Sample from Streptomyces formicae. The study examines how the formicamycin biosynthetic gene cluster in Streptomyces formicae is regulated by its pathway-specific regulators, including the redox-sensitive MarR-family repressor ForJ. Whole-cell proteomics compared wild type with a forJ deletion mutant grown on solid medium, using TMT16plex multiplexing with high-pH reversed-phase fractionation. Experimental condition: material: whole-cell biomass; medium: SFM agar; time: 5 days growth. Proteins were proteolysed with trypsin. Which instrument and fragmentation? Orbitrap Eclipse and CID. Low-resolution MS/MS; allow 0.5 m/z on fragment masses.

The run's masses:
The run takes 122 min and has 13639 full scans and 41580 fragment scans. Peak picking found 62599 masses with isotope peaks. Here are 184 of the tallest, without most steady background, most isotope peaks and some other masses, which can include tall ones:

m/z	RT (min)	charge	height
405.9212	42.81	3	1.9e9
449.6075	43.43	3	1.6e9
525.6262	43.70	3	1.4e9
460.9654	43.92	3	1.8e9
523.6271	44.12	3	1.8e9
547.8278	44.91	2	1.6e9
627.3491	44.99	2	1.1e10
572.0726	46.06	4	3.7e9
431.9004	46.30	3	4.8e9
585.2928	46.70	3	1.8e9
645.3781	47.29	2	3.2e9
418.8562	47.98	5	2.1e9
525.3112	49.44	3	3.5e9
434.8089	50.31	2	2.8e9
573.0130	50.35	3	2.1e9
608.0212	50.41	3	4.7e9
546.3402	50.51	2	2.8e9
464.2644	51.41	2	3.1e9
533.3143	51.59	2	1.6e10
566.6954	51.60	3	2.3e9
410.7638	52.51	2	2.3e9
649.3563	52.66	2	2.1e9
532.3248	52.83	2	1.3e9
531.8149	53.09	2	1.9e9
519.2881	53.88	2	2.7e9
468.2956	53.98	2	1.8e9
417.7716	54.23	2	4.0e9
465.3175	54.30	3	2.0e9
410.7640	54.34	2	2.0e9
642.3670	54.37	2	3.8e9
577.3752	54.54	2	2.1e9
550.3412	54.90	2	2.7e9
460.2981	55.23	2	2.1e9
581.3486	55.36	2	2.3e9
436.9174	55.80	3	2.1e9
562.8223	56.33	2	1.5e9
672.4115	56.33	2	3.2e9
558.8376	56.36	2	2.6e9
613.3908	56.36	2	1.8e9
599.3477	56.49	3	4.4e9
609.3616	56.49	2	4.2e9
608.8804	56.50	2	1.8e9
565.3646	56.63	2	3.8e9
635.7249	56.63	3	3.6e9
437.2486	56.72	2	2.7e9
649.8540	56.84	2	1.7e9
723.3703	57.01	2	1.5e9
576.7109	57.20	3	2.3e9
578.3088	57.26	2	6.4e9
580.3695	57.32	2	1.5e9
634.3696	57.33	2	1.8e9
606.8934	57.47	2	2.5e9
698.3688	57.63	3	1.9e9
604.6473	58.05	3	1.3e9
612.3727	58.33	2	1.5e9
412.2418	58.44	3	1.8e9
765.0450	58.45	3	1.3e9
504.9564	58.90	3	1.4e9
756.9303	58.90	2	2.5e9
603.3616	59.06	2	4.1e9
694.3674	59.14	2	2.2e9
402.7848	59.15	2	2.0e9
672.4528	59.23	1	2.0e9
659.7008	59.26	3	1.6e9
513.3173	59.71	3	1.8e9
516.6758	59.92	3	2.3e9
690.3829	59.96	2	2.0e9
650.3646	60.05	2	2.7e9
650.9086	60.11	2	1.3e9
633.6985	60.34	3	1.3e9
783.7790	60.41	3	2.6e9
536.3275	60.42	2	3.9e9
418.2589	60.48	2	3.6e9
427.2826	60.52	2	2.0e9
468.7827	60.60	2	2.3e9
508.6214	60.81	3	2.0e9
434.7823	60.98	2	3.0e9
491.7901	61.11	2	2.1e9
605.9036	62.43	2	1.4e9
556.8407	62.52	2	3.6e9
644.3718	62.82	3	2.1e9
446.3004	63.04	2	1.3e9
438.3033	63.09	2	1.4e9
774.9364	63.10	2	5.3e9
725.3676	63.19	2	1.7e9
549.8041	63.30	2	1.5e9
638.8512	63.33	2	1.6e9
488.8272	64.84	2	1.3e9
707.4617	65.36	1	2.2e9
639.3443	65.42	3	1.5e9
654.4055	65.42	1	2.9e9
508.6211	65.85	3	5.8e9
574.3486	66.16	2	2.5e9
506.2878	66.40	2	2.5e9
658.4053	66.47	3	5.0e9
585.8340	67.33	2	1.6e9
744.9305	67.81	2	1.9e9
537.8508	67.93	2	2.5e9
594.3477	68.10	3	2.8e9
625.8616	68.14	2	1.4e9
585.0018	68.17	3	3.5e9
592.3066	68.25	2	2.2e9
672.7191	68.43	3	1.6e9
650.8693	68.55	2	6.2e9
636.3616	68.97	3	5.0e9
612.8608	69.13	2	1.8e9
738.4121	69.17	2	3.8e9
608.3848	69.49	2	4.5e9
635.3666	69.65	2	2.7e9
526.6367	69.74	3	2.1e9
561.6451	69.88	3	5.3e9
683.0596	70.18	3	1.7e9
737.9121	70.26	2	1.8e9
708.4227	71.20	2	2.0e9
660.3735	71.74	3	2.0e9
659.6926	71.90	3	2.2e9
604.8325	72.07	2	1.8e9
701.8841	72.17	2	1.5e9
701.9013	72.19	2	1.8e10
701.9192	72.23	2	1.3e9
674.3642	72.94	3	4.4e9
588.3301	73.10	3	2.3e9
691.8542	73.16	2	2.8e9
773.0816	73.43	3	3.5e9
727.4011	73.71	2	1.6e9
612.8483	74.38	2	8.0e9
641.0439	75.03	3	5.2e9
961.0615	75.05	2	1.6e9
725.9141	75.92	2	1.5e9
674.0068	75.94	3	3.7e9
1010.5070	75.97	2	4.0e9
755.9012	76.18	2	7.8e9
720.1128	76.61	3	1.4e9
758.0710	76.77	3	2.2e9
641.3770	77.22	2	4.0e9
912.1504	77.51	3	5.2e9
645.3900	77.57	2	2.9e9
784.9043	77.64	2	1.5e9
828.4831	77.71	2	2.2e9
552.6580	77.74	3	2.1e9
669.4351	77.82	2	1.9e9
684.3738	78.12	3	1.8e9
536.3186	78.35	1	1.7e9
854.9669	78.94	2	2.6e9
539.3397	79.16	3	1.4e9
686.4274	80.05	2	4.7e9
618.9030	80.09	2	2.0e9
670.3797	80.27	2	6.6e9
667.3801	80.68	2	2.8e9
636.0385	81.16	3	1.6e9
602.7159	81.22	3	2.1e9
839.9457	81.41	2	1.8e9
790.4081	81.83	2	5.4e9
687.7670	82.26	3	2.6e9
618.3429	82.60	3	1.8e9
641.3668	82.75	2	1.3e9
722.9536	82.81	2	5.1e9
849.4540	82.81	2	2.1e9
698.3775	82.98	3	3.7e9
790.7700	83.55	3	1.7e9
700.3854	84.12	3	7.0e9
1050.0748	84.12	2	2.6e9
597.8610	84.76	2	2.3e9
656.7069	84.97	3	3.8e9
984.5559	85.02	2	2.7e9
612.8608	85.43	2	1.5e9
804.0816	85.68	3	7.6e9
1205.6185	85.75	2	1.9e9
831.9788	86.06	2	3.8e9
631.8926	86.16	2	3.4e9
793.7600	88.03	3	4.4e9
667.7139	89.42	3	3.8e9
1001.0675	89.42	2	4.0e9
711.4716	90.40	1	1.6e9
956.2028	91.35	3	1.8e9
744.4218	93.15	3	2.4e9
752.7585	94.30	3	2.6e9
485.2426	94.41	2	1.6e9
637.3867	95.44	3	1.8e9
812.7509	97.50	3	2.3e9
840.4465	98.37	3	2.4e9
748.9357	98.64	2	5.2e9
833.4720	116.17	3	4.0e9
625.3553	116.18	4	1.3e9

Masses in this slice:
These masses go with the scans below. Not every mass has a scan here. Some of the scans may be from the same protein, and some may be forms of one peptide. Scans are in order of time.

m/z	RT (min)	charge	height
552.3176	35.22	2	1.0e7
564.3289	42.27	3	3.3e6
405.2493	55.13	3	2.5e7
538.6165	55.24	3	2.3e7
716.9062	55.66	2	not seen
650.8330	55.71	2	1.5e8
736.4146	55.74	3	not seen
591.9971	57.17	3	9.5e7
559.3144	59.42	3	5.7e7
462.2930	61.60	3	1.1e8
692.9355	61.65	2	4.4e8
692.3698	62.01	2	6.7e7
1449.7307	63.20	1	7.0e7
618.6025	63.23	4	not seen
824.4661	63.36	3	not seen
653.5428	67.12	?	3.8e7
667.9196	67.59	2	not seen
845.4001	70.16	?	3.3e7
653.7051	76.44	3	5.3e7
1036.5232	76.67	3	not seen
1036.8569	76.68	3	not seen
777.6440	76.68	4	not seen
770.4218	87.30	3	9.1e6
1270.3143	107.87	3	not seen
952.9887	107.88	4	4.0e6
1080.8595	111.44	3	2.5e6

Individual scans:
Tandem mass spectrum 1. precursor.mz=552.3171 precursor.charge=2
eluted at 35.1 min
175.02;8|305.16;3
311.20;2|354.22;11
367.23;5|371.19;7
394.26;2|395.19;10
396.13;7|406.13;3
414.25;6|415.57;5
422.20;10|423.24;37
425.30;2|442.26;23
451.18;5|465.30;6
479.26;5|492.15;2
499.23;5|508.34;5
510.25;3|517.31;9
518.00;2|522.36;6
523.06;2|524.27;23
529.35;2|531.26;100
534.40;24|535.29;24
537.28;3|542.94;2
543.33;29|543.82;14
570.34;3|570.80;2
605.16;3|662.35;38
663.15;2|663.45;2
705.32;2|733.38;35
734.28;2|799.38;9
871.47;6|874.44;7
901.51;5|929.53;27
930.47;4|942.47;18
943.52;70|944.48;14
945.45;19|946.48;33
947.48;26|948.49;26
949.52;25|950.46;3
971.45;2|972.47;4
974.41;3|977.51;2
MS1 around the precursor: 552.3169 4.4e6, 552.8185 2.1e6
Fragment assignments:
y1: 175.02
y3: 371.19
b2: 499.23
b4: 733.38
b6: 929.53
y3-NH3: 354.22
y4-NH3: 425.30
a1: 414.25
a6: 901.51
b1 or y4: 442.26
y6 or b3: 662.35
parent-H2O++: 543.33
b4 M+1: 734.28
b6 M+1: 930.47
Likeliest peptide: [TMTpro]-HGYAPVR
Est. probability: 98%
Alternative assignments: -
Source protein: N-acetyltransferase domain-containing protein (KY5_1350c, A0A291Q4D2)

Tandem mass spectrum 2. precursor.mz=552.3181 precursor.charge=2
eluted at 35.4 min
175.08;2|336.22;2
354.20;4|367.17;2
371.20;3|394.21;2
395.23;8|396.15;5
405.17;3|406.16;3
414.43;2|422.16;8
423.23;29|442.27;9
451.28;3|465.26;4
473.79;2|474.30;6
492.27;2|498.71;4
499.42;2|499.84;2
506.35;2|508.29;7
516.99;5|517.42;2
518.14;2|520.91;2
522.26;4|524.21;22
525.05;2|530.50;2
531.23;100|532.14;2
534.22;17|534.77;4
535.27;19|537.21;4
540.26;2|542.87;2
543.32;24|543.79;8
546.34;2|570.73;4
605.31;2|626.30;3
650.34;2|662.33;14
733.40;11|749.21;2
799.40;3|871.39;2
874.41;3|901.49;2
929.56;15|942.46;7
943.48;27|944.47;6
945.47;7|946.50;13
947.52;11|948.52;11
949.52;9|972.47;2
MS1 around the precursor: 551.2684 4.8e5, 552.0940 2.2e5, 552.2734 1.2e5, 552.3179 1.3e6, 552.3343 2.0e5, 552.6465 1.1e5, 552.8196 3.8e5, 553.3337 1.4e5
Same precursor as scan 1 and at about the same time. The peaks in common include scan 1's b2, b4, b6, y1 and y3.
Fragment assignments:
y1: 175.08
y3: 371.20
b2: 499.42
b4: 733.40
b6: 929.56
y3-NH3: 354.20
b1 or y4: 442.27
b3 or y6: 662.33
parent-H2O++: 543.32
Likeliest peptide: [TMTpro]-HGYAPVR
Est. probability: 85%
Alternative assignments: -
Source protein: N-acetyltransferase domain-containing protein (KY5_1350c, A0A291Q4D2)

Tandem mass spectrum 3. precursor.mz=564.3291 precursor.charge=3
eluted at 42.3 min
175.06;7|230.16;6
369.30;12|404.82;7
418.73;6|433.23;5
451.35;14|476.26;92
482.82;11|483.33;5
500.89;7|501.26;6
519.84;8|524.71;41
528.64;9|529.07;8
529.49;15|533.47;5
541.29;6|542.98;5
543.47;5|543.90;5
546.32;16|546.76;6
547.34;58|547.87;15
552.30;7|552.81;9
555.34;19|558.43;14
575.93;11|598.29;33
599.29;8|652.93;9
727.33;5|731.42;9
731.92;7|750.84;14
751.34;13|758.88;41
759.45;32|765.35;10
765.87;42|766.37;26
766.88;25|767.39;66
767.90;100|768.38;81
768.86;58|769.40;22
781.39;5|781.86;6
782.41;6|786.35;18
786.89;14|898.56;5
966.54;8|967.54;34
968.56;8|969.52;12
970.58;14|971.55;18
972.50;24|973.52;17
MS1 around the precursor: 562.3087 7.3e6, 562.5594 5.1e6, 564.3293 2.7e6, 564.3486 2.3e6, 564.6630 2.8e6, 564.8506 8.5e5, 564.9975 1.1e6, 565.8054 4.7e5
Fragment assignments:
y1: 175.06
y5: 541.29
y6: 598.29
y7: 727.33
b4++: 482.82
b5++: 547.34
b6++: 575.93
b8++: 652.93
b10++: 758.88
b1++ or y3-H2O: 369.30
parent-H2O+++: 558.43
y6 M+1: 599.29
Likeliest peptide: [TMTpro]-K[TMTpro]AGVEGPGPDR
Est. probability: 99%
Alternative assignments: -
Source protein: Histidine ammonia-lyase (hutH, A0A291QF73)

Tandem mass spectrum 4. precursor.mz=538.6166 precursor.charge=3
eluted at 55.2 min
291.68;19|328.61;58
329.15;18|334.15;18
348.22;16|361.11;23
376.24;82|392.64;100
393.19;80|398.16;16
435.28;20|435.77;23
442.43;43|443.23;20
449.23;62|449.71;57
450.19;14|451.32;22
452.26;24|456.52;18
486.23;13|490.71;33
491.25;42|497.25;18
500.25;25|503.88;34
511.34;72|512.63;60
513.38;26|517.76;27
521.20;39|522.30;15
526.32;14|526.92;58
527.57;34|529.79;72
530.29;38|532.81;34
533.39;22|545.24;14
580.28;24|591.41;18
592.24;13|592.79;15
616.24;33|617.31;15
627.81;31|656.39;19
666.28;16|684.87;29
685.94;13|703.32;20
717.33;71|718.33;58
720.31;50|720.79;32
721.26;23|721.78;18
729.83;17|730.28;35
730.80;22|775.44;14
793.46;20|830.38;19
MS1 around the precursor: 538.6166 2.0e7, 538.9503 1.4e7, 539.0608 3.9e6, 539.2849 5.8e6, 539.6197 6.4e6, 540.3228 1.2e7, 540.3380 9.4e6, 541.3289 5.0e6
Fragment assignments:
y4: 545.24
y5: 616.24
y6: 717.33
y7: 830.38
b1: 442.43
b3: 656.39
b5++: 449.23
b10++: 730.28
a2: 513.38
parent-H2O+++: 532.81
y5 M+1: 617.31
Likeliest peptide: [TMTpro]-HVDQLTANFQH
Est. probability: 99%
Alternative assignments: -
Source protein: Putative tellurium resistance protein (KY5_7943c, A0A291QML5)

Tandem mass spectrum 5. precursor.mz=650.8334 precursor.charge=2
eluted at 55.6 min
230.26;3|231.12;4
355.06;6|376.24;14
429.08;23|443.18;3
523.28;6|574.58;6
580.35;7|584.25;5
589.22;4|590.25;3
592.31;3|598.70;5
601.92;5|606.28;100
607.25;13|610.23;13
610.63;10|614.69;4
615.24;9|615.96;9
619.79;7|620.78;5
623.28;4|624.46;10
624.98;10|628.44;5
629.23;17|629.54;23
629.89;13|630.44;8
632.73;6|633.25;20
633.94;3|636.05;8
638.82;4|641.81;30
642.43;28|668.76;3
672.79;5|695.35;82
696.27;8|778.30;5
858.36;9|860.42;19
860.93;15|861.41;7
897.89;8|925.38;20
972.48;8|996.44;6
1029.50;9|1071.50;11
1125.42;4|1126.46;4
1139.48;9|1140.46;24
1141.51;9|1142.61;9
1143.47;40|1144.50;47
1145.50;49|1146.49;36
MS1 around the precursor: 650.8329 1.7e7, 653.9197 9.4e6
Fragment assignments:
y4: 443.18
y5: 606.28
y7: 778.30
y8: 925.38
b1: 376.24
b2: 523.28
b3: 580.35
b4: 695.35
b5: 858.36
b6: 972.48
b7: 1029.50
b8: 1126.46
y5-NH3: 589.22
parent-H2O++: 641.81
y5 M+1: 607.25
b4 M+1: 696.27
Likeliest peptide: [TMTpro]-AFGDYNGPR
Est. probability: 99%
Alternative assignments: -
Source protein: ABC-type dipeptide transport system, periplasmic component (KY5_2634, A0A291Q7R3)

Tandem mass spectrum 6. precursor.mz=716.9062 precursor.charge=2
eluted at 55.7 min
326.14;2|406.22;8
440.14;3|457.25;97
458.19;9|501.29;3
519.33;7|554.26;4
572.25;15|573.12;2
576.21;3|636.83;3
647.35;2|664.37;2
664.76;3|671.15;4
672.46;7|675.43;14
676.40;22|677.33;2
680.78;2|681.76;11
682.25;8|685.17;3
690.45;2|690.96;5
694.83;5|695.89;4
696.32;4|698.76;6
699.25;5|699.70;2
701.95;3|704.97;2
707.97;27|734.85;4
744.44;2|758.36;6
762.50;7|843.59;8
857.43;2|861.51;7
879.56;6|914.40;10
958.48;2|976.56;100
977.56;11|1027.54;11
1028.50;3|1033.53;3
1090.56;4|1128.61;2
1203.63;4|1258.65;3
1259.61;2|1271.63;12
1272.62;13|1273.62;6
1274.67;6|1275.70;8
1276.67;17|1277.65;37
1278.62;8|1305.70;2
Fragment assignments:
y5: 457.25
y6: 572.25
y8: 758.36
y9: 857.43
y10: 914.40
y11: 1027.54
b1: 406.22
b2: 519.33
b3: 576.21
b4: 675.43
b5: 762.50
b6: 861.51
b7: 976.56
b8: 1033.53
b9: 1090.56
b11: 1258.65
y3-NH3: 326.14
y5-NH3: 440.14
y6-H2O: 554.26
b2-H2O: 501.29
b5-H2O: 744.44
b6-H2O: 843.59
b7-H2O: 958.48
parent-H2O++: 707.97
y5 M+1: 458.19
y6 M+1: 573.12
b7 M+1: 977.56
y11 M+1: 1028.50
b11 M+1: 1259.61
Likeliest peptide: [TMTpro]-TIGVSVN[Deamidated]GGPAR
Est. probability: 99%
Alternative assignments: -
Source protein: Putative large multi-functional protein (KY5_0679, A0A291Q2I4)

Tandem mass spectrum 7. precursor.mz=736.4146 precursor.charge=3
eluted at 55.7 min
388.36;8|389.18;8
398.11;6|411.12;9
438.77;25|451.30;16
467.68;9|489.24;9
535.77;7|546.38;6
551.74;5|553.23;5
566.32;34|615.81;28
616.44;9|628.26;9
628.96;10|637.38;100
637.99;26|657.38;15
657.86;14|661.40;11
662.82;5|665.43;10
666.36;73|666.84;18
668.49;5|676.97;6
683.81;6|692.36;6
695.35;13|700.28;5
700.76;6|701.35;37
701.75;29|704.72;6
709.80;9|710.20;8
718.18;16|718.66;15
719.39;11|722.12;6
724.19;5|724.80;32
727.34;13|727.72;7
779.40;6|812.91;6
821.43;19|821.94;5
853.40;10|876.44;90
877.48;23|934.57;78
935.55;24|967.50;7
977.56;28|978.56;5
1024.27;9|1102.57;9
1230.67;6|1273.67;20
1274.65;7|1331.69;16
Fragment assignments:
y1: 451.30
y2: 566.32
y3: 665.43
y4: 779.40
y5: 876.44
y5++: 438.77
y6: 977.56
y6++: 489.24
y7++: 553.23
y9: 1273.67
y9++: 637.38
y10++: 853.40
y12++: 967.50
b3: 389.18
b5: 934.57
b5++: 467.68
b7: 1102.57
b7++: 551.74
b8: 1230.67
b8++: 615.81
b9: 1331.69
b9++: 666.36
b12++: 821.43
b9-H2O++: 657.38
y5 M+1: 877.48
b5 M+1: 935.55
y6 M+1: 978.56
y9 M+1: 1274.65
Likeliest peptide: LC[Carbamidomethyl]DLK[TMTpro]PAQTPNVDK[TMTpro]
Est. probability: 99%
Alternative assignments: -
Source protein: Putative large multi-functional protein (KY5_0679, A0A291Q2I4)

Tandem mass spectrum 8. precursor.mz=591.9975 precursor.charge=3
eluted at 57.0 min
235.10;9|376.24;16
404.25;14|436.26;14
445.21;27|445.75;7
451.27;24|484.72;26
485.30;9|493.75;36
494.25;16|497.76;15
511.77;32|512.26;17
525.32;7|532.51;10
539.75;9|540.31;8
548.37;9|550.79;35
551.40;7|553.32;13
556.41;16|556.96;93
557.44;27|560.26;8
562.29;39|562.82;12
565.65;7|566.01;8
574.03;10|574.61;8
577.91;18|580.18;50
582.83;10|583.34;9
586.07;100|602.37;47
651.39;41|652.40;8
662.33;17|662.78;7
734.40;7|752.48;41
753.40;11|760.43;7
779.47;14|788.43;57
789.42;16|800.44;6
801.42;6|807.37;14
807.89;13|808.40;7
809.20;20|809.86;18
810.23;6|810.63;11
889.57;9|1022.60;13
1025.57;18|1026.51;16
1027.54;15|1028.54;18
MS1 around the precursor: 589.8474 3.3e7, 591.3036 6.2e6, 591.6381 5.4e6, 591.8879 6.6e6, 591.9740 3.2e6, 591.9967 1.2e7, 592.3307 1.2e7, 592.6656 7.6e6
Fragment assignments:
y1: 451.27
y2: 580.18
y3: 651.39
y4: 752.48
y5: 889.57
y5++: 445.75
y6++: 493.75
b1: 376.24
b3: 602.37
b4: 788.43
b6: 1022.60
b6++: 511.77
b7++: 562.29
b9++: 662.33
y4-H2O: 734.40
b7-H2O++: 553.32
a4: 760.43
parent-H2O+++: 586.07
y3 M+1: 652.40
y4 M+1: 753.40
b4 M+1: 789.42
Likeliest peptide: [TMTpro]-APEWPHTAEK[TMTpro]
Est. probability: 99%
Alternative assignments: -
Source protein: Putative large multi-functional protein (KY5_0679, A0A291Q2I4)

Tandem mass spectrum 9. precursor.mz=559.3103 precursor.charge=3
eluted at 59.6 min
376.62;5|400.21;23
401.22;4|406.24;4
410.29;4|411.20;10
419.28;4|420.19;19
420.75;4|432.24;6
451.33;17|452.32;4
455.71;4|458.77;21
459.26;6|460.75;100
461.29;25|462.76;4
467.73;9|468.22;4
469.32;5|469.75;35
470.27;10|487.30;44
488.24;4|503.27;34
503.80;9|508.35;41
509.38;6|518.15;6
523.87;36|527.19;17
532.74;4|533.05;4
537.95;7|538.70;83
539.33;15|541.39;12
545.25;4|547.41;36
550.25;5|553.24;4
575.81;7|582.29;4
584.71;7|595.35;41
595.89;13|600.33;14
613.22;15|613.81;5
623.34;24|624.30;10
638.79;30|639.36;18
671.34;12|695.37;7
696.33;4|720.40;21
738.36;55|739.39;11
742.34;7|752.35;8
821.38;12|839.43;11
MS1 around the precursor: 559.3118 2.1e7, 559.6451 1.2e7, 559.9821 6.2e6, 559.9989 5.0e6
Fragment assignments:
y1: 451.33
y2: 508.35
y3: 623.34
y4: 738.36
y5++: 419.28
y6++: 462.76
b4: 695.37
b5: 752.35
b6: 839.43
b6++: 420.19
b7++: 469.75
y4-H2O: 720.40
b7-H2O++: 460.75
b8++ or y8++: 527.19
b10++ or y10++: 613.22
y2 M+1: 509.38
b4 M+1: 696.33
y4 M+1: 739.39
Likeliest peptide: [TMTpro]-FATAGSVDDGK[TMTpro]
Est. probability: 99%
Alternative assignments: -
Source protein: sulfate adenylyltransferase (KY5_6342c, A0A291QHS1)

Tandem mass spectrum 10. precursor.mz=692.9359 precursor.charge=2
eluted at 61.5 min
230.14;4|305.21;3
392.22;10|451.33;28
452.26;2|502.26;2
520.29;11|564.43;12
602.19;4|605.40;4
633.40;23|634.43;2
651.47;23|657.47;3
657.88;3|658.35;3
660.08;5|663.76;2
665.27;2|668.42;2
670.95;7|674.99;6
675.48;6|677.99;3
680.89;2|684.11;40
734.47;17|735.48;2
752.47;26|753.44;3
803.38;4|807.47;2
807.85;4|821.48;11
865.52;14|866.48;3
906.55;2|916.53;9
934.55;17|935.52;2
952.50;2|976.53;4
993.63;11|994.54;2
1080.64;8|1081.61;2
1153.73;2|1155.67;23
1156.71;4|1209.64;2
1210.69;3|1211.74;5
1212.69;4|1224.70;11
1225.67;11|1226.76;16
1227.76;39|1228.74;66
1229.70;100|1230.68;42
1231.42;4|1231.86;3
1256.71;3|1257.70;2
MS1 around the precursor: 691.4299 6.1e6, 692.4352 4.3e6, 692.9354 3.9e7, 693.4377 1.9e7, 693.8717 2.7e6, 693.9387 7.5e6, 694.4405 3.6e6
Fragment assignments:
y1: 451.33
y2: 564.43
y3: 651.47
y4: 752.47
y5: 865.52
y6: 993.63
b1: 392.22
b2: 520.29
b3: 633.40
b4: 734.47
b5: 821.48
b6: 934.55
y6-NH3: 976.53
b2-H2O: 502.26
b5-H2O: 803.38
b6-H2O: 916.53
a3: 605.40
a6: 906.55
parent-H2O++: 684.11
y1 M+1: 452.26
y4 M+1: 753.44
y5 M+1: 866.48
b6 M+1: 935.52
y6 M+1: 994.54
Likeliest peptide: [TMTpro]-SQLTSLK[TMTpro]
Est. probability: 99%
Alternative assignments: -
Source protein: Putative tellurium resistance protein (KY5_7943c, A0A291QML5)

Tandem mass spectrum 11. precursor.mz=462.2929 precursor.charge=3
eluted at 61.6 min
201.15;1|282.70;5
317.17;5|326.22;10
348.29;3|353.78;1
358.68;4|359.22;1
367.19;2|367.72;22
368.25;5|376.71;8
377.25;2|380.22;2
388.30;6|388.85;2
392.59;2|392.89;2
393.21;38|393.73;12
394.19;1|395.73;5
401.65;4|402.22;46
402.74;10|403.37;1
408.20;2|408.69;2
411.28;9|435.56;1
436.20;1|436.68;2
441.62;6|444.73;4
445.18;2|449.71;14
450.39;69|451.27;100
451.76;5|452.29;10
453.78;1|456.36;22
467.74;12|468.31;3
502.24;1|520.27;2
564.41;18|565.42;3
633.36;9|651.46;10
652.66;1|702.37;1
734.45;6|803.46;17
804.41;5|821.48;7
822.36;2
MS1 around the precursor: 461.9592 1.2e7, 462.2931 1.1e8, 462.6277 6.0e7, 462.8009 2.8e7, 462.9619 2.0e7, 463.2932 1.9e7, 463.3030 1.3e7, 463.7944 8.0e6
The same neutral mass as scan 10, at another charge and at about the same time. Shared peaks include that scan's b2, b3, b4, b5, y1, y2 and y3.
Fragment assignments:
y1: 451.27
y2: 564.41
y2++: 282.70
y3: 651.46
y3++: 326.22
y4++: 376.71
b2: 520.27
b3: 633.36
b4: 734.45
b5: 821.48
b5++: 411.28
b6++: 467.74
b4-H2O++: 358.68
b5-H2O: 803.46
b5-H2O++: 402.22
b4++ or y4-H2O++: 367.72
parent-H2O+++: 456.36
y2 M+1: 565.42
y3 M+1: 652.66
b5 M+1: 822.36
Likeliest peptide: [TMTpro]-SQLTSLK[TMTpro]
Est. probability: 99%
Alternative assignments: -
Source protein: Putative tellurium resistance protein (KY5_7943c, A0A291QML5)

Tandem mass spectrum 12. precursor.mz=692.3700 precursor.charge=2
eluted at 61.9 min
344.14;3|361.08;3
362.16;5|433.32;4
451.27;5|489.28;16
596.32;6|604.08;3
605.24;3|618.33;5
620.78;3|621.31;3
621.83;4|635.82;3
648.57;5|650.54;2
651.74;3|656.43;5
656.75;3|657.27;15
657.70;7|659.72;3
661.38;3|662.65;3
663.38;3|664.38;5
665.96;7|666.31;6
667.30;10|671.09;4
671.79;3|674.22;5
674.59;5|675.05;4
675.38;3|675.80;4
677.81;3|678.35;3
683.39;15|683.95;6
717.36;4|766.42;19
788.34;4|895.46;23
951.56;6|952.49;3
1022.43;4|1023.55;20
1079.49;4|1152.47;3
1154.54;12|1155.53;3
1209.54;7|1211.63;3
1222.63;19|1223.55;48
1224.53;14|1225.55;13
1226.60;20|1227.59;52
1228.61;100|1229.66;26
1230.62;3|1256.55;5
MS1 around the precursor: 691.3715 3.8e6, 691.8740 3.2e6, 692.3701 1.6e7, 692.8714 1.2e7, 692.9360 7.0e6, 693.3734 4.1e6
Fragment assignments:
y2: 361.08
y3: 489.28
y4: 618.33
y5: 717.36
y6: 788.34
y7: 951.56
y8: 1022.43
b1: 362.16
b2: 433.32
b3: 596.32
b4: 667.30
b5: 766.42
b6: 895.46
b7: 1023.55
b8: 1209.54
y2-NH3: 344.14
parent-H2O++: 683.39
y7 M+1: 952.49
Likeliest peptide: [TMTpro]-GAYAVEQWR
Est. probability: 99%
Alternative assignments: -
Source protein: Putative large multi-functional protein (KY5_0679, A0A291Q2I4)

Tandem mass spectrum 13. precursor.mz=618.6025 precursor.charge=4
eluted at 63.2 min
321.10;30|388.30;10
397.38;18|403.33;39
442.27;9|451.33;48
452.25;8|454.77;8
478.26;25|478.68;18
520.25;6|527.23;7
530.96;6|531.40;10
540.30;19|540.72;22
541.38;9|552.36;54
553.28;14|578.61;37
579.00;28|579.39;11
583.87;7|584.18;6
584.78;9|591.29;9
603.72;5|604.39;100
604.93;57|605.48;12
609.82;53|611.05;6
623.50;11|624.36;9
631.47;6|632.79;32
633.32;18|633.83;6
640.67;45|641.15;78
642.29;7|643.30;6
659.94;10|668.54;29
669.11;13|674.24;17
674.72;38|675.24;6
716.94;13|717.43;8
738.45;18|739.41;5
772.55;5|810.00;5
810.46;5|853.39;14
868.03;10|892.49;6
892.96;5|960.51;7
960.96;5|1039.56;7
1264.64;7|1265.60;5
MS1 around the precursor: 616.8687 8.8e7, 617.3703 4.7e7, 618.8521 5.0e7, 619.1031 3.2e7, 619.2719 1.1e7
Fragment assignments:
y1: 451.33
y2: 552.36
y3: 623.50
y4: 738.45
y5: 853.39
y6: 1039.56
y6++: 520.25
y8++: 584.78
y9: 1264.64
y9++: 632.79
y11++: 892.49
b1: 442.27
b4++: 388.30
b5++: 604.39
b7+++: 454.77
b8++: 716.94
b8+++: 478.68
b9++: 810.00
b9+++: 540.72
b10+++: 578.61
b12++: 960.51
b12+++: 641.15
b13+++: 674.72
y1 M+1: 452.25
y2 M+1: 553.28
y4 M+1: 739.41
y9 M+1: 1265.60
Likeliest peptide: [TMTpro]-HVFSK[TMTpro]PGAWDDATK[TMTpro]
Est. probability: 99%
Alternative assignments: -
Source protein: ABC-type dipeptide transport system, periplasmic component (KY5_2634, A0A291Q7R3)

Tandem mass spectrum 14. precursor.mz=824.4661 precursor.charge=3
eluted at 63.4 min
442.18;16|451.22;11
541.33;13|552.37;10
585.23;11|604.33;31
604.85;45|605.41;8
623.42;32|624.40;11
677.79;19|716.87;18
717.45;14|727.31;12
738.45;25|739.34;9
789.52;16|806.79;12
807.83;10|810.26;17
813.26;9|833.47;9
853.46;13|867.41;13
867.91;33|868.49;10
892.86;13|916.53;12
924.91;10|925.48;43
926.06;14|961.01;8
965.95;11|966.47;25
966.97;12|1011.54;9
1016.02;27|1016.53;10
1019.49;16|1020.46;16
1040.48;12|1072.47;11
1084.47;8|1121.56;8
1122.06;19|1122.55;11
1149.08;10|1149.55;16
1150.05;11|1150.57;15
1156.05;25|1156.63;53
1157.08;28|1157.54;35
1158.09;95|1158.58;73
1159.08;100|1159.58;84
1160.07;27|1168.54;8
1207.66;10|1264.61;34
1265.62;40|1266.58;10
Same neutral mass as scan 13, in a different charge state and at about the same time. Recurring here: scan 13's b9++, y1, y2, y3, y4, y5, y9 and y11++.
Fragment assignments:
y1: 451.22
y2: 552.37
y3: 623.42
y4: 738.45
y5: 853.46
y9: 1264.61
y11++: 892.86
y12++: 965.95
b1: 442.18
b2: 541.33
b5: 1207.66
b5++: 604.85
b8++: 716.87
b9++: 810.26
b10++: 867.91
b11++: 925.48
y3 M+1: 624.40
y4 M+1: 739.34
Likeliest peptide: [TMTpro]-HVFSK[TMTpro]PGAWDDATK[TMTpro]
Est. probability: 99%
Alternative assignments: -
Source protein: ABC-type dipeptide transport system, periplasmic component (KY5_2634, A0A291Q7R3)

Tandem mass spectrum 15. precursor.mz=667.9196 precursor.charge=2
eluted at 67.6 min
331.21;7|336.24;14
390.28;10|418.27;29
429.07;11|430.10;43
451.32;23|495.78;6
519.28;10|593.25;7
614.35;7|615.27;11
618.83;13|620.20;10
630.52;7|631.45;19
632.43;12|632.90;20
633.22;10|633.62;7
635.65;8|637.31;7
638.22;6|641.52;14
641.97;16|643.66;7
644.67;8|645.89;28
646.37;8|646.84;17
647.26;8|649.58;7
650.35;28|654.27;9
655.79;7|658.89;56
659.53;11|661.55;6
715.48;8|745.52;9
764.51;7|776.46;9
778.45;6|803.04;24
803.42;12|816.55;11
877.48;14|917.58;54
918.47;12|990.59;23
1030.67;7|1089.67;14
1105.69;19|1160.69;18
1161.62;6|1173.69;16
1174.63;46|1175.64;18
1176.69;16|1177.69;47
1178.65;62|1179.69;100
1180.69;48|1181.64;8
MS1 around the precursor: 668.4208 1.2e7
Fragment assignments:
y7: 715.48
y8: 816.55
y9: 917.58
b1: 418.27
b2: 519.28
b5: 778.45
b6: 877.48
b7: 990.59
b8: 1089.67
b9: 1160.69
a1: 390.28
parent-H2O++: 658.89
y9 M+1: 918.47
b9 M+1: 1161.62
Likeliest peptide: [TMTpro]-LTTGTVLVAR
Est. probability: 99%
Alternative assignments: -
Source protein: N-acetyltransferase domain-containing protein (KY5_1350c, A0A291Q4D2)

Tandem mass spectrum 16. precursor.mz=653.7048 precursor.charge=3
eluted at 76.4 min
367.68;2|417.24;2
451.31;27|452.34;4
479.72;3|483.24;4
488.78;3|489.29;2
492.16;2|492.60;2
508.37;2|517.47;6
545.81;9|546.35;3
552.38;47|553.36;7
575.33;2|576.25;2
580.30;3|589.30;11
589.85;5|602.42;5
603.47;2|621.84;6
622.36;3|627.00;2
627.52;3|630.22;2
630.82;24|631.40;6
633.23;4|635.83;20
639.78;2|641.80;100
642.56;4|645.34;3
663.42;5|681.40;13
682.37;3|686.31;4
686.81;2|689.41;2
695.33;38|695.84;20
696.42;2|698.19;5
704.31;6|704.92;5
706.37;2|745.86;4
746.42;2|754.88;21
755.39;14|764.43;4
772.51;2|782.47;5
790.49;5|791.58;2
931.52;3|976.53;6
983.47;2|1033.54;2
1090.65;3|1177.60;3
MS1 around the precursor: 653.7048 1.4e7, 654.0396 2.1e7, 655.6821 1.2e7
Fragment assignments:
y1: 451.31
y2: 552.38
y3: 681.40
y4: 782.47
y7: 983.47
y9++: 635.83
b2: 489.29
b3: 602.42
b4: 689.41
b5: 790.49
b6: 976.53
b6++: 488.78
b7: 1033.54
b8: 1090.65
b8++: 545.81
b9: 1177.60
b9++: 589.30
b12++: 754.88
y3-H2O: 663.42
y4-H2O: 764.43
b5-H2O: 772.51
b10-H2O++: 630.82
b11-H2O++: 695.33
y1 M+1: 452.34
y2 M+1: 553.36
b3 M+1: 603.47
y3 M+1: 682.37
b5 M+1: 791.58
Likeliest peptide: [TMTpro]-LAISTWGGSTETK[TMTpro]
Est. probability: 99%
Alternative assignments: -
Source protein: Putative large multi-functional protein (KY5_0679, A0A291Q2I4)

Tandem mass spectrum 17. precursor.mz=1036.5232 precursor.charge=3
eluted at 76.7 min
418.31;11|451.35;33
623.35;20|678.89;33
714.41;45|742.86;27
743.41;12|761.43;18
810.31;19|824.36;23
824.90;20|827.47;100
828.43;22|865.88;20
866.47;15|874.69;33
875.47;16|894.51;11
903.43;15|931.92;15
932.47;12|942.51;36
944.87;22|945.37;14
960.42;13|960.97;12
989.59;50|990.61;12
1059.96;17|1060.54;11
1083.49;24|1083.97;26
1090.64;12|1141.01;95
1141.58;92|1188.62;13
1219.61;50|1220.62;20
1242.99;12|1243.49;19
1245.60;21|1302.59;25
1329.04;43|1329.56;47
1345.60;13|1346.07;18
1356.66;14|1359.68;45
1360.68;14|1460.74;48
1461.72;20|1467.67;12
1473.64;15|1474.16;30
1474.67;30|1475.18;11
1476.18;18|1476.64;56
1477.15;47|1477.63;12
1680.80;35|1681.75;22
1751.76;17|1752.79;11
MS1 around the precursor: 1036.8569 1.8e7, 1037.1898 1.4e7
Fragment assignments:
y1: 451.35
y3: 623.35
y5: 827.47
y6: 942.51
y8: 1188.62
y9: 1245.60
y11: 1359.68
y12: 1460.74
y14: 1680.80
y15: 1751.76
y16++: 944.87
y18++: 1059.96
y25++: 1346.07
b1: 418.31
b6: 761.43
b8: 989.59
b9: 1090.64
b10: 1219.61
b11: 1356.66
b11++: 678.89
b12++: 714.41
b13++: 742.86
b14++: 824.36
b16++: 903.43
b17++: 931.92
b18++: 960.42
b20++: 1083.97
b21++: 1141.01
b23++: 1243.49
b25++: 1329.56
b16-H2O++: 894.51
b15++ or b7: 874.69
y10 or y24++: 1302.59
y5 M+1: 828.43
b8 M+1: 990.61
b10 M+1: 1220.62
y11 M+1: 1360.68
y12 M+1: 1461.72
y14 M+1: 1681.75
y15 M+1: 1752.79
Likeliest peptide: [TMTpro]-LSGGAAIDTEHAGYTGGGFVDGFGDK[TMTpro]
Est. probability: 99%
Alternative assignments: -
Source protein: Putative large multi-functional protein (KY5_0679, A0A291Q2I4)

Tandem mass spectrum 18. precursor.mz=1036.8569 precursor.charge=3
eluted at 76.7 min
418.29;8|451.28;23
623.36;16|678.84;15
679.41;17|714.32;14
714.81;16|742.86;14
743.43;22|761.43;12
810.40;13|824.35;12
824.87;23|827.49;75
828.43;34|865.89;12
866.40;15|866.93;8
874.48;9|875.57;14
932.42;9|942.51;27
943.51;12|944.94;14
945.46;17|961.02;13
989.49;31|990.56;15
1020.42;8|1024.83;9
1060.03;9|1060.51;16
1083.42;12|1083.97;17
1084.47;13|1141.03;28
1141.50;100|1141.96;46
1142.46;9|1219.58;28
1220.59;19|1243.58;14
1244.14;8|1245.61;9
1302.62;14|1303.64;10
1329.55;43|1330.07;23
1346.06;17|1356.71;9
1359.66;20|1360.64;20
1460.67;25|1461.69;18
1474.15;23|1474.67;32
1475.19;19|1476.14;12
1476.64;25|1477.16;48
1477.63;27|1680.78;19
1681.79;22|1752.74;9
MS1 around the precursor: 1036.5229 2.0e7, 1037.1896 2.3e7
Fragment assignments:
y1: 451.28
y3: 623.36
y5: 827.49
y6: 942.51
y9: 1245.61
y10: 1302.62
y11: 1359.66
y12: 1460.67
y14: 1680.78
y16++: 945.46
y18++: 1060.03
y25++: 1346.06
b1: 418.29
b6: 761.43
b7: 874.48
b8: 989.49
b10: 1219.58
b11: 1356.71
b11++: 678.84
b12++: 714.81
b13++: 742.86
b14++: 824.35
b17++: 932.42
b20++: 1083.97
b21++: 1141.50
b23++: 1243.58
b25++: 1329.55
y5-NH3: 810.40
b15-H2O++: 865.89
y5 M+1: 828.43
y6 M+1: 943.51
b8 M+1: 990.56
b10 M+1: 1220.59
y10 M+1: 1303.64
y11 M+1: 1360.64
y12 M+1: 1461.69
y14 M+1: 1681.79
Likeliest peptide: [TMTpro]-LSGGAAIDTEHAGYTGGGFVDGFGDK[TMTpro] via the M+1 peak
Est. probability: 99%
Alternative assignments: -
Source protein: Putative large multi-functional protein (KY5_0679, A0A291Q2I4)

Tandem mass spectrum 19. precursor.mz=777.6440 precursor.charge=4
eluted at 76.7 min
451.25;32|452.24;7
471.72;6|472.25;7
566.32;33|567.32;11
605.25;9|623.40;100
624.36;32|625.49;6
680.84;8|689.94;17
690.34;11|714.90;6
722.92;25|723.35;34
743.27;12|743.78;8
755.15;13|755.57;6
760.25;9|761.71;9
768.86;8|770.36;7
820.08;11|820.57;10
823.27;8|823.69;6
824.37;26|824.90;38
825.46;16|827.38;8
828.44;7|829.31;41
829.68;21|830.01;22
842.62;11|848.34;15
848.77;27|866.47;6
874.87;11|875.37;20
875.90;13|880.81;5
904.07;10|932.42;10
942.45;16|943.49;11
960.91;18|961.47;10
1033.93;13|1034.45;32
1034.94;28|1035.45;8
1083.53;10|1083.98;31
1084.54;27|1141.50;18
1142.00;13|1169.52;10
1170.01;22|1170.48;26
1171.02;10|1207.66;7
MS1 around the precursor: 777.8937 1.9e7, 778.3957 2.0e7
Same neutral mass as scan 17, in a different charge state and at about the same time. Recurring here: scan 17's b18++, b20++, b21++, y1, y3, y5 and y6.
Fragment assignments:
y1: 451.25
y2: 566.32
y3: 623.40
y4: 770.36
y5: 827.38
y6: 942.45
y6++: 471.72
b5: 690.34
b14++: 824.90
b15++: 875.37
b17++: 932.42
b18++: 960.91
b19++: 1034.45
b20++: 1083.98
b21++: 1141.50
b22++: 1170.01
y1 M+1: 452.24
y2 M+1: 567.32
y3 M+1: 624.36
y6 M+1: 943.49
Likeliest peptide: [TMTpro]-LSGGAAIDTEHAGYTGGGFVDGFGDK[TMTpro]
Est. probability: 99%
Alternative assignments: -
Source protein: Putative large multi-functional protein (KY5_0679, A0A291Q2I4)

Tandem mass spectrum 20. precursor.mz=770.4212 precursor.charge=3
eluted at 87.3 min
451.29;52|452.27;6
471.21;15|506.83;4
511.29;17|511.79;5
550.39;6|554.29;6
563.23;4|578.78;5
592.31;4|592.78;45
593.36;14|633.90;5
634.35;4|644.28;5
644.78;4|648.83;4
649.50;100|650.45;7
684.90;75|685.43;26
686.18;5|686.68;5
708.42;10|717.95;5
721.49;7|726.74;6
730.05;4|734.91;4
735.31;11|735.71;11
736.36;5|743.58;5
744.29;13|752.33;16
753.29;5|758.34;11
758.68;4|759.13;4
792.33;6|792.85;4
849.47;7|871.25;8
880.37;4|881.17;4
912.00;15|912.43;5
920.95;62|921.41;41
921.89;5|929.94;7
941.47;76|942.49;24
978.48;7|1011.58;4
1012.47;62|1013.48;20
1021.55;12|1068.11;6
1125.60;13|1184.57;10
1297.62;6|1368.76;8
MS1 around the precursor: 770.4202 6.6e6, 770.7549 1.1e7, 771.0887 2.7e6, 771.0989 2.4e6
Fragment assignments:
y5: 644.28
y8: 941.47
y8++: 471.21
y9: 1012.47
y9++: 506.83
y10: 1125.60
y10++: 563.23
y11++: 644.78
b4: 721.49
b6: 849.47
b8: 1021.55
b8++: 511.29
b9: 1184.57
b9++: 592.78
b10: 1297.62
b10++: 649.50
b11: 1368.76
b11++: 684.90
b17++: 1011.58
b18++: 1068.11
y8 M+1: 942.49
y9 M+1: 1013.48
Likeliest peptide: [TMTpro]-FVVAGADGYIAPAEEQVLR
Est. probability: 99%
Alternative assignments: -
Source protein: Putative tellurium resistance protein (KY5_7943c, A0A291QML5)

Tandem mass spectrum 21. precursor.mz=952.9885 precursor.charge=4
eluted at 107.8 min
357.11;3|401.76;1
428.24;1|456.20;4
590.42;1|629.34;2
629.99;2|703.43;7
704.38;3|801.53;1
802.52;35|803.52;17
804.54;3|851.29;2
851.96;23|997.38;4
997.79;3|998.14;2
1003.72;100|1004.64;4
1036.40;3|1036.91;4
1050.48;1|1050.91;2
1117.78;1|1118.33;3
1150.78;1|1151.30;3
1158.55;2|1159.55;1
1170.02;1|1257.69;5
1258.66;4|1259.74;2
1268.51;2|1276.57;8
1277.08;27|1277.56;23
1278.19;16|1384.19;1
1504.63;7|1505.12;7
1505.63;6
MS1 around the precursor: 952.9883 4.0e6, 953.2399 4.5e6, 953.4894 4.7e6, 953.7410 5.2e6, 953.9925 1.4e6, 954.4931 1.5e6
Fragment assignments:
y24++: 1277.08
y29++: 1504.63
y30+++: 1036.40
b4: 703.43
b5: 802.52
b10: 1257.69
b10++: 629.34
b22-H2O++: 1277.56
b4 M+1: 704.38
b5 M+1: 803.52
b10 M+1: 1258.66
Likeliest peptide: [TMTpro]-GDLIVPSGDVPEATQDIEATVC[Carbamidomethyl]HVADTALAVGQR
Est. probability: 60%
Alternative assignments: -
Source protein: sulfate adenylyltransferase (KY5_6342c, A0A291QHS1), if the peptide is right

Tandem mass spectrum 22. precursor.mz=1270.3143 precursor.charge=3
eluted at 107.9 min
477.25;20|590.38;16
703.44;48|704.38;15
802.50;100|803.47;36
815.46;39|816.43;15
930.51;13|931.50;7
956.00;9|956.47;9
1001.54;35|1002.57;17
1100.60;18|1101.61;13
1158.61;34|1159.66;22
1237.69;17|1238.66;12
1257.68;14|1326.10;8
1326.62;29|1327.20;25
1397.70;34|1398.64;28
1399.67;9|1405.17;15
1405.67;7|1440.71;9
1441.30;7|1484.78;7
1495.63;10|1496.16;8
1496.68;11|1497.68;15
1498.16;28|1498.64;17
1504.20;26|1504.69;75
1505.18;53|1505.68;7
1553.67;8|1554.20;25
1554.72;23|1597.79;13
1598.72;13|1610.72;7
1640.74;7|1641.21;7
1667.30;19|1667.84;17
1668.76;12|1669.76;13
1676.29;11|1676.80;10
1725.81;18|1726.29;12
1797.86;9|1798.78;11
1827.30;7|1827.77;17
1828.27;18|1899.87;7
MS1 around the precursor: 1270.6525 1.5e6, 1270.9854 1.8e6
Fragment assignments:
y8: 815.46
y9: 930.51
y10: 1001.54
y11: 1100.60
y12: 1237.69
y13: 1397.70
y14: 1496.68
y15: 1597.79
y17: 1797.86
y18++: 956.47
y25++: 1326.62
y29++: 1504.69
y30++: 1554.20
y31++: 1610.72
b2: 477.25
b3: 590.38
b4: 703.44
b5: 802.50
b9: 1158.61
b10: 1257.68
b13: 1554.72
b24++: 1405.17
b25++: 1440.71
b26++: 1498.16
b29++: 1640.74
b30++: 1676.29
b31++: 1725.81
b4 M+1: 704.38
b5 M+1: 803.47
y8 M+1: 816.43
y9 M+1: 931.50
y10 M+1: 1002.57
y11 M+1: 1101.61
b9 M+1: 1159.66
y12 M+1: 1238.66
y13 M+1: 1398.64
y15 M+1: 1598.72
y17 M+1: 1798.78
Likeliest peptide: [TMTpro]-GDLIVPSGDVPEATQDIEATVC[Carbamidomethyl]HVADTALAVGQR
Est. probability: 99%
Alternative assignments: -
Source protein: sulfate adenylyltransferase (KY5_6342c, A0A291QHS1)

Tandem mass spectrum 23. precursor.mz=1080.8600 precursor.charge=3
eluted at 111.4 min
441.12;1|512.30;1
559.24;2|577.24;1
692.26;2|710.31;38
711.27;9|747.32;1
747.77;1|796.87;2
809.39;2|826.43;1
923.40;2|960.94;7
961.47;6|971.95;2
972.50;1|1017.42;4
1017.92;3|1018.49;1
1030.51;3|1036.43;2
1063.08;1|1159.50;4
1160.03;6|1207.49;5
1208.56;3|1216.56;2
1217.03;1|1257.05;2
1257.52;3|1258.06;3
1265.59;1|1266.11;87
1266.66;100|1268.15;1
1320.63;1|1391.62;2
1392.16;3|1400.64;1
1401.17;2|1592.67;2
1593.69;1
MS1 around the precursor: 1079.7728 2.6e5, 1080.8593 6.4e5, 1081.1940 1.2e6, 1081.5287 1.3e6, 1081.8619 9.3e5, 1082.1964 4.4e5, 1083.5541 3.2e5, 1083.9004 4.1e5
Fragment assignments:
y7: 710.31
y8: 809.39
y9: 923.40
b5: 826.43
b7: 1030.51
b12++: 796.87
b15++: 960.94
b16++: 1017.42
b19++: 1160.03
b21++: 1266.11
y7 M+1: 711.27
Likeliest peptide: [TMTpro]-STEGFGFSDNFVSQIIGNLNVPTAGSYD
Est. probability: 90%
Alternative assignments: -
Source protein: Putative large multi-functional protein (KY5_0679, A0A291Q2I4)

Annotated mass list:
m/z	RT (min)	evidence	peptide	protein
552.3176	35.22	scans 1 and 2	[TMTpro]-HGYAPVR	N-acetyltransferase domain-containing protein (A0A291Q4D2)
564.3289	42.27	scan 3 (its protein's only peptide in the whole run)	[TMTpro]-K[TMTpro]AGVEGPGPDR	hutH (rests on one peptide)
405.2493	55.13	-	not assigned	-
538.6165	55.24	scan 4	[TMTpro]-HVDQLTANFQH	Putative tellurium resistance protein (A0A291QML5)
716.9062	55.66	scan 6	[TMTpro]-TIGVSVN[Deamidated]GGPAR	Putative large multi-functional protein (A0A291Q2I4)
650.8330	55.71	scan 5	[TMTpro]-AFGDYNGPR	ABC-type dipeptide transport system, periplasmic component (A0A291Q7R3)
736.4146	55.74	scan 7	LC[Carbamidomethyl]DLK[TMTpro]PAQTPNVDK[TMTpro]	Putative large multi-functional protein (A0A291Q2I4)
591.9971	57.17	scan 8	[TMTpro]-APEWPHTAEK[TMTpro]	Putative large multi-functional protein (A0A291Q2I4)
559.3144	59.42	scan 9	[TMTpro]-FATAGSVDDGK[TMTpro]	sulfate adenylyltransferase (A0A291QHS1)
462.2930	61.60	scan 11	[TMTpro]-SQLTSLK[TMTpro]	Putative tellurium resistance protein (A0A291QML5)
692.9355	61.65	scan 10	[TMTpro]-SQLTSLK[TMTpro]	Putative tellurium resistance protein (A0A291QML5)
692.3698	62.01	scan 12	[TMTpro]-GAYAVEQWR	Putative large multi-functional protein (A0A291Q2I4)
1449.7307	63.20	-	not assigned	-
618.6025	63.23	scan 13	[TMTpro]-HVFSK[TMTpro]PGAWDDATK[TMTpro]	ABC-type dipeptide transport system, periplasmic component (A0A291Q7R3)
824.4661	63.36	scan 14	[TMTpro]-HVFSK[TMTpro]PGAWDDATK[TMTpro]	ABC-type dipeptide transport system, periplasmic component (A0A291Q7R3)
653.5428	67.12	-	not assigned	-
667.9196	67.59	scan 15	[TMTpro]-LTTGTVLVAR	N-acetyltransferase domain-containing protein (A0A291Q4D2)
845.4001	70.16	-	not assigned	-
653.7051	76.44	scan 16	[TMTpro]-LAISTWGGSTETK[TMTpro]	Putative large multi-functional protein (A0A291Q2I4)
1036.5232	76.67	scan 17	[TMTpro]-LSGGAAIDTEHAGYTGGGFVDGFGDK[TMTpro]	Putative large multi-functional protein (A0A291Q2I4)
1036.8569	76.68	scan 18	[TMTpro]-LSGGAAIDTEHAGYTGGGFVDGFGDK[TMTpro] via the M+1 peak	Putative large multi-functional protein (A0A291Q2I4)
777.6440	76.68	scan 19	[TMTpro]-LSGGAAIDTEHAGYTGGGFVDGFGDK[TMTpro]	Putative large multi-functional protein (A0A291Q2I4)
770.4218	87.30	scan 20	[TMTpro]-FVVAGADGYIAPAEEQVLR	Putative tellurium resistance protein (A0A291QML5)
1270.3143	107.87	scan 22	[TMTpro]-GDLIVPSGDVPEATQDIEATVC[Carbamidomethyl]HVADTALAVGQR	sulfate adenylyltransferase (A0A291QHS1)
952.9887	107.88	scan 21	[TMTpro]-GDLIVPSGDVPEATQDIEATVC[Carbamidomethyl]HVADTALAVGQR (uncertain)	sulfate adenylyltransferase (A0A291QHS1), if the peptide is right
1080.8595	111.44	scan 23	[TMTpro]-STEGFGFSDNFVSQIIGNLNVPTAGSYD	Putative large multi-functional protein (A0A291Q2I4)

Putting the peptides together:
- Scans 1, 2 and 15: 2 peptides of N-acetyltransferase domain-containing protein (KY5_1350c, A0A291Q4D2). These scans cover residues 52-61 and 135-141 of its 167 residues.
- Scans 4, 10, 11 and 20: 3 peptides of Putative tellurium resistance protein (KY5_7943c, A0A291QML5). These scans cover residues 46-52, 111-121 and 148-166 of its 181 residues.
- Scans 5, 13 and 14: 2 peptides of ABC-type dipeptide transport system, periplasmic component (KY5_2634, A0A291Q7R3). These scans cover residues 201-214 and 238-246 of its 547 residues.
- Scans 6, 7, 8, 12, 16, 17, 18, 19 and 23: 7 peptides of Putative large multi-functional protein (KY5_0679, A0A291Q2I4). These scans cover residues 51-64, 73-100, 238-250, 577-585, 674-699, 733-744 and 818-827 of its 993 residues.
- Scans 9 and 22: 2 peptides of sulfate adenylyltransferase (KY5_6342c, A0A291QHS1). These scans cover residues 25-35 and 317-350 of its 458 residues. Scan 21 may belong here too.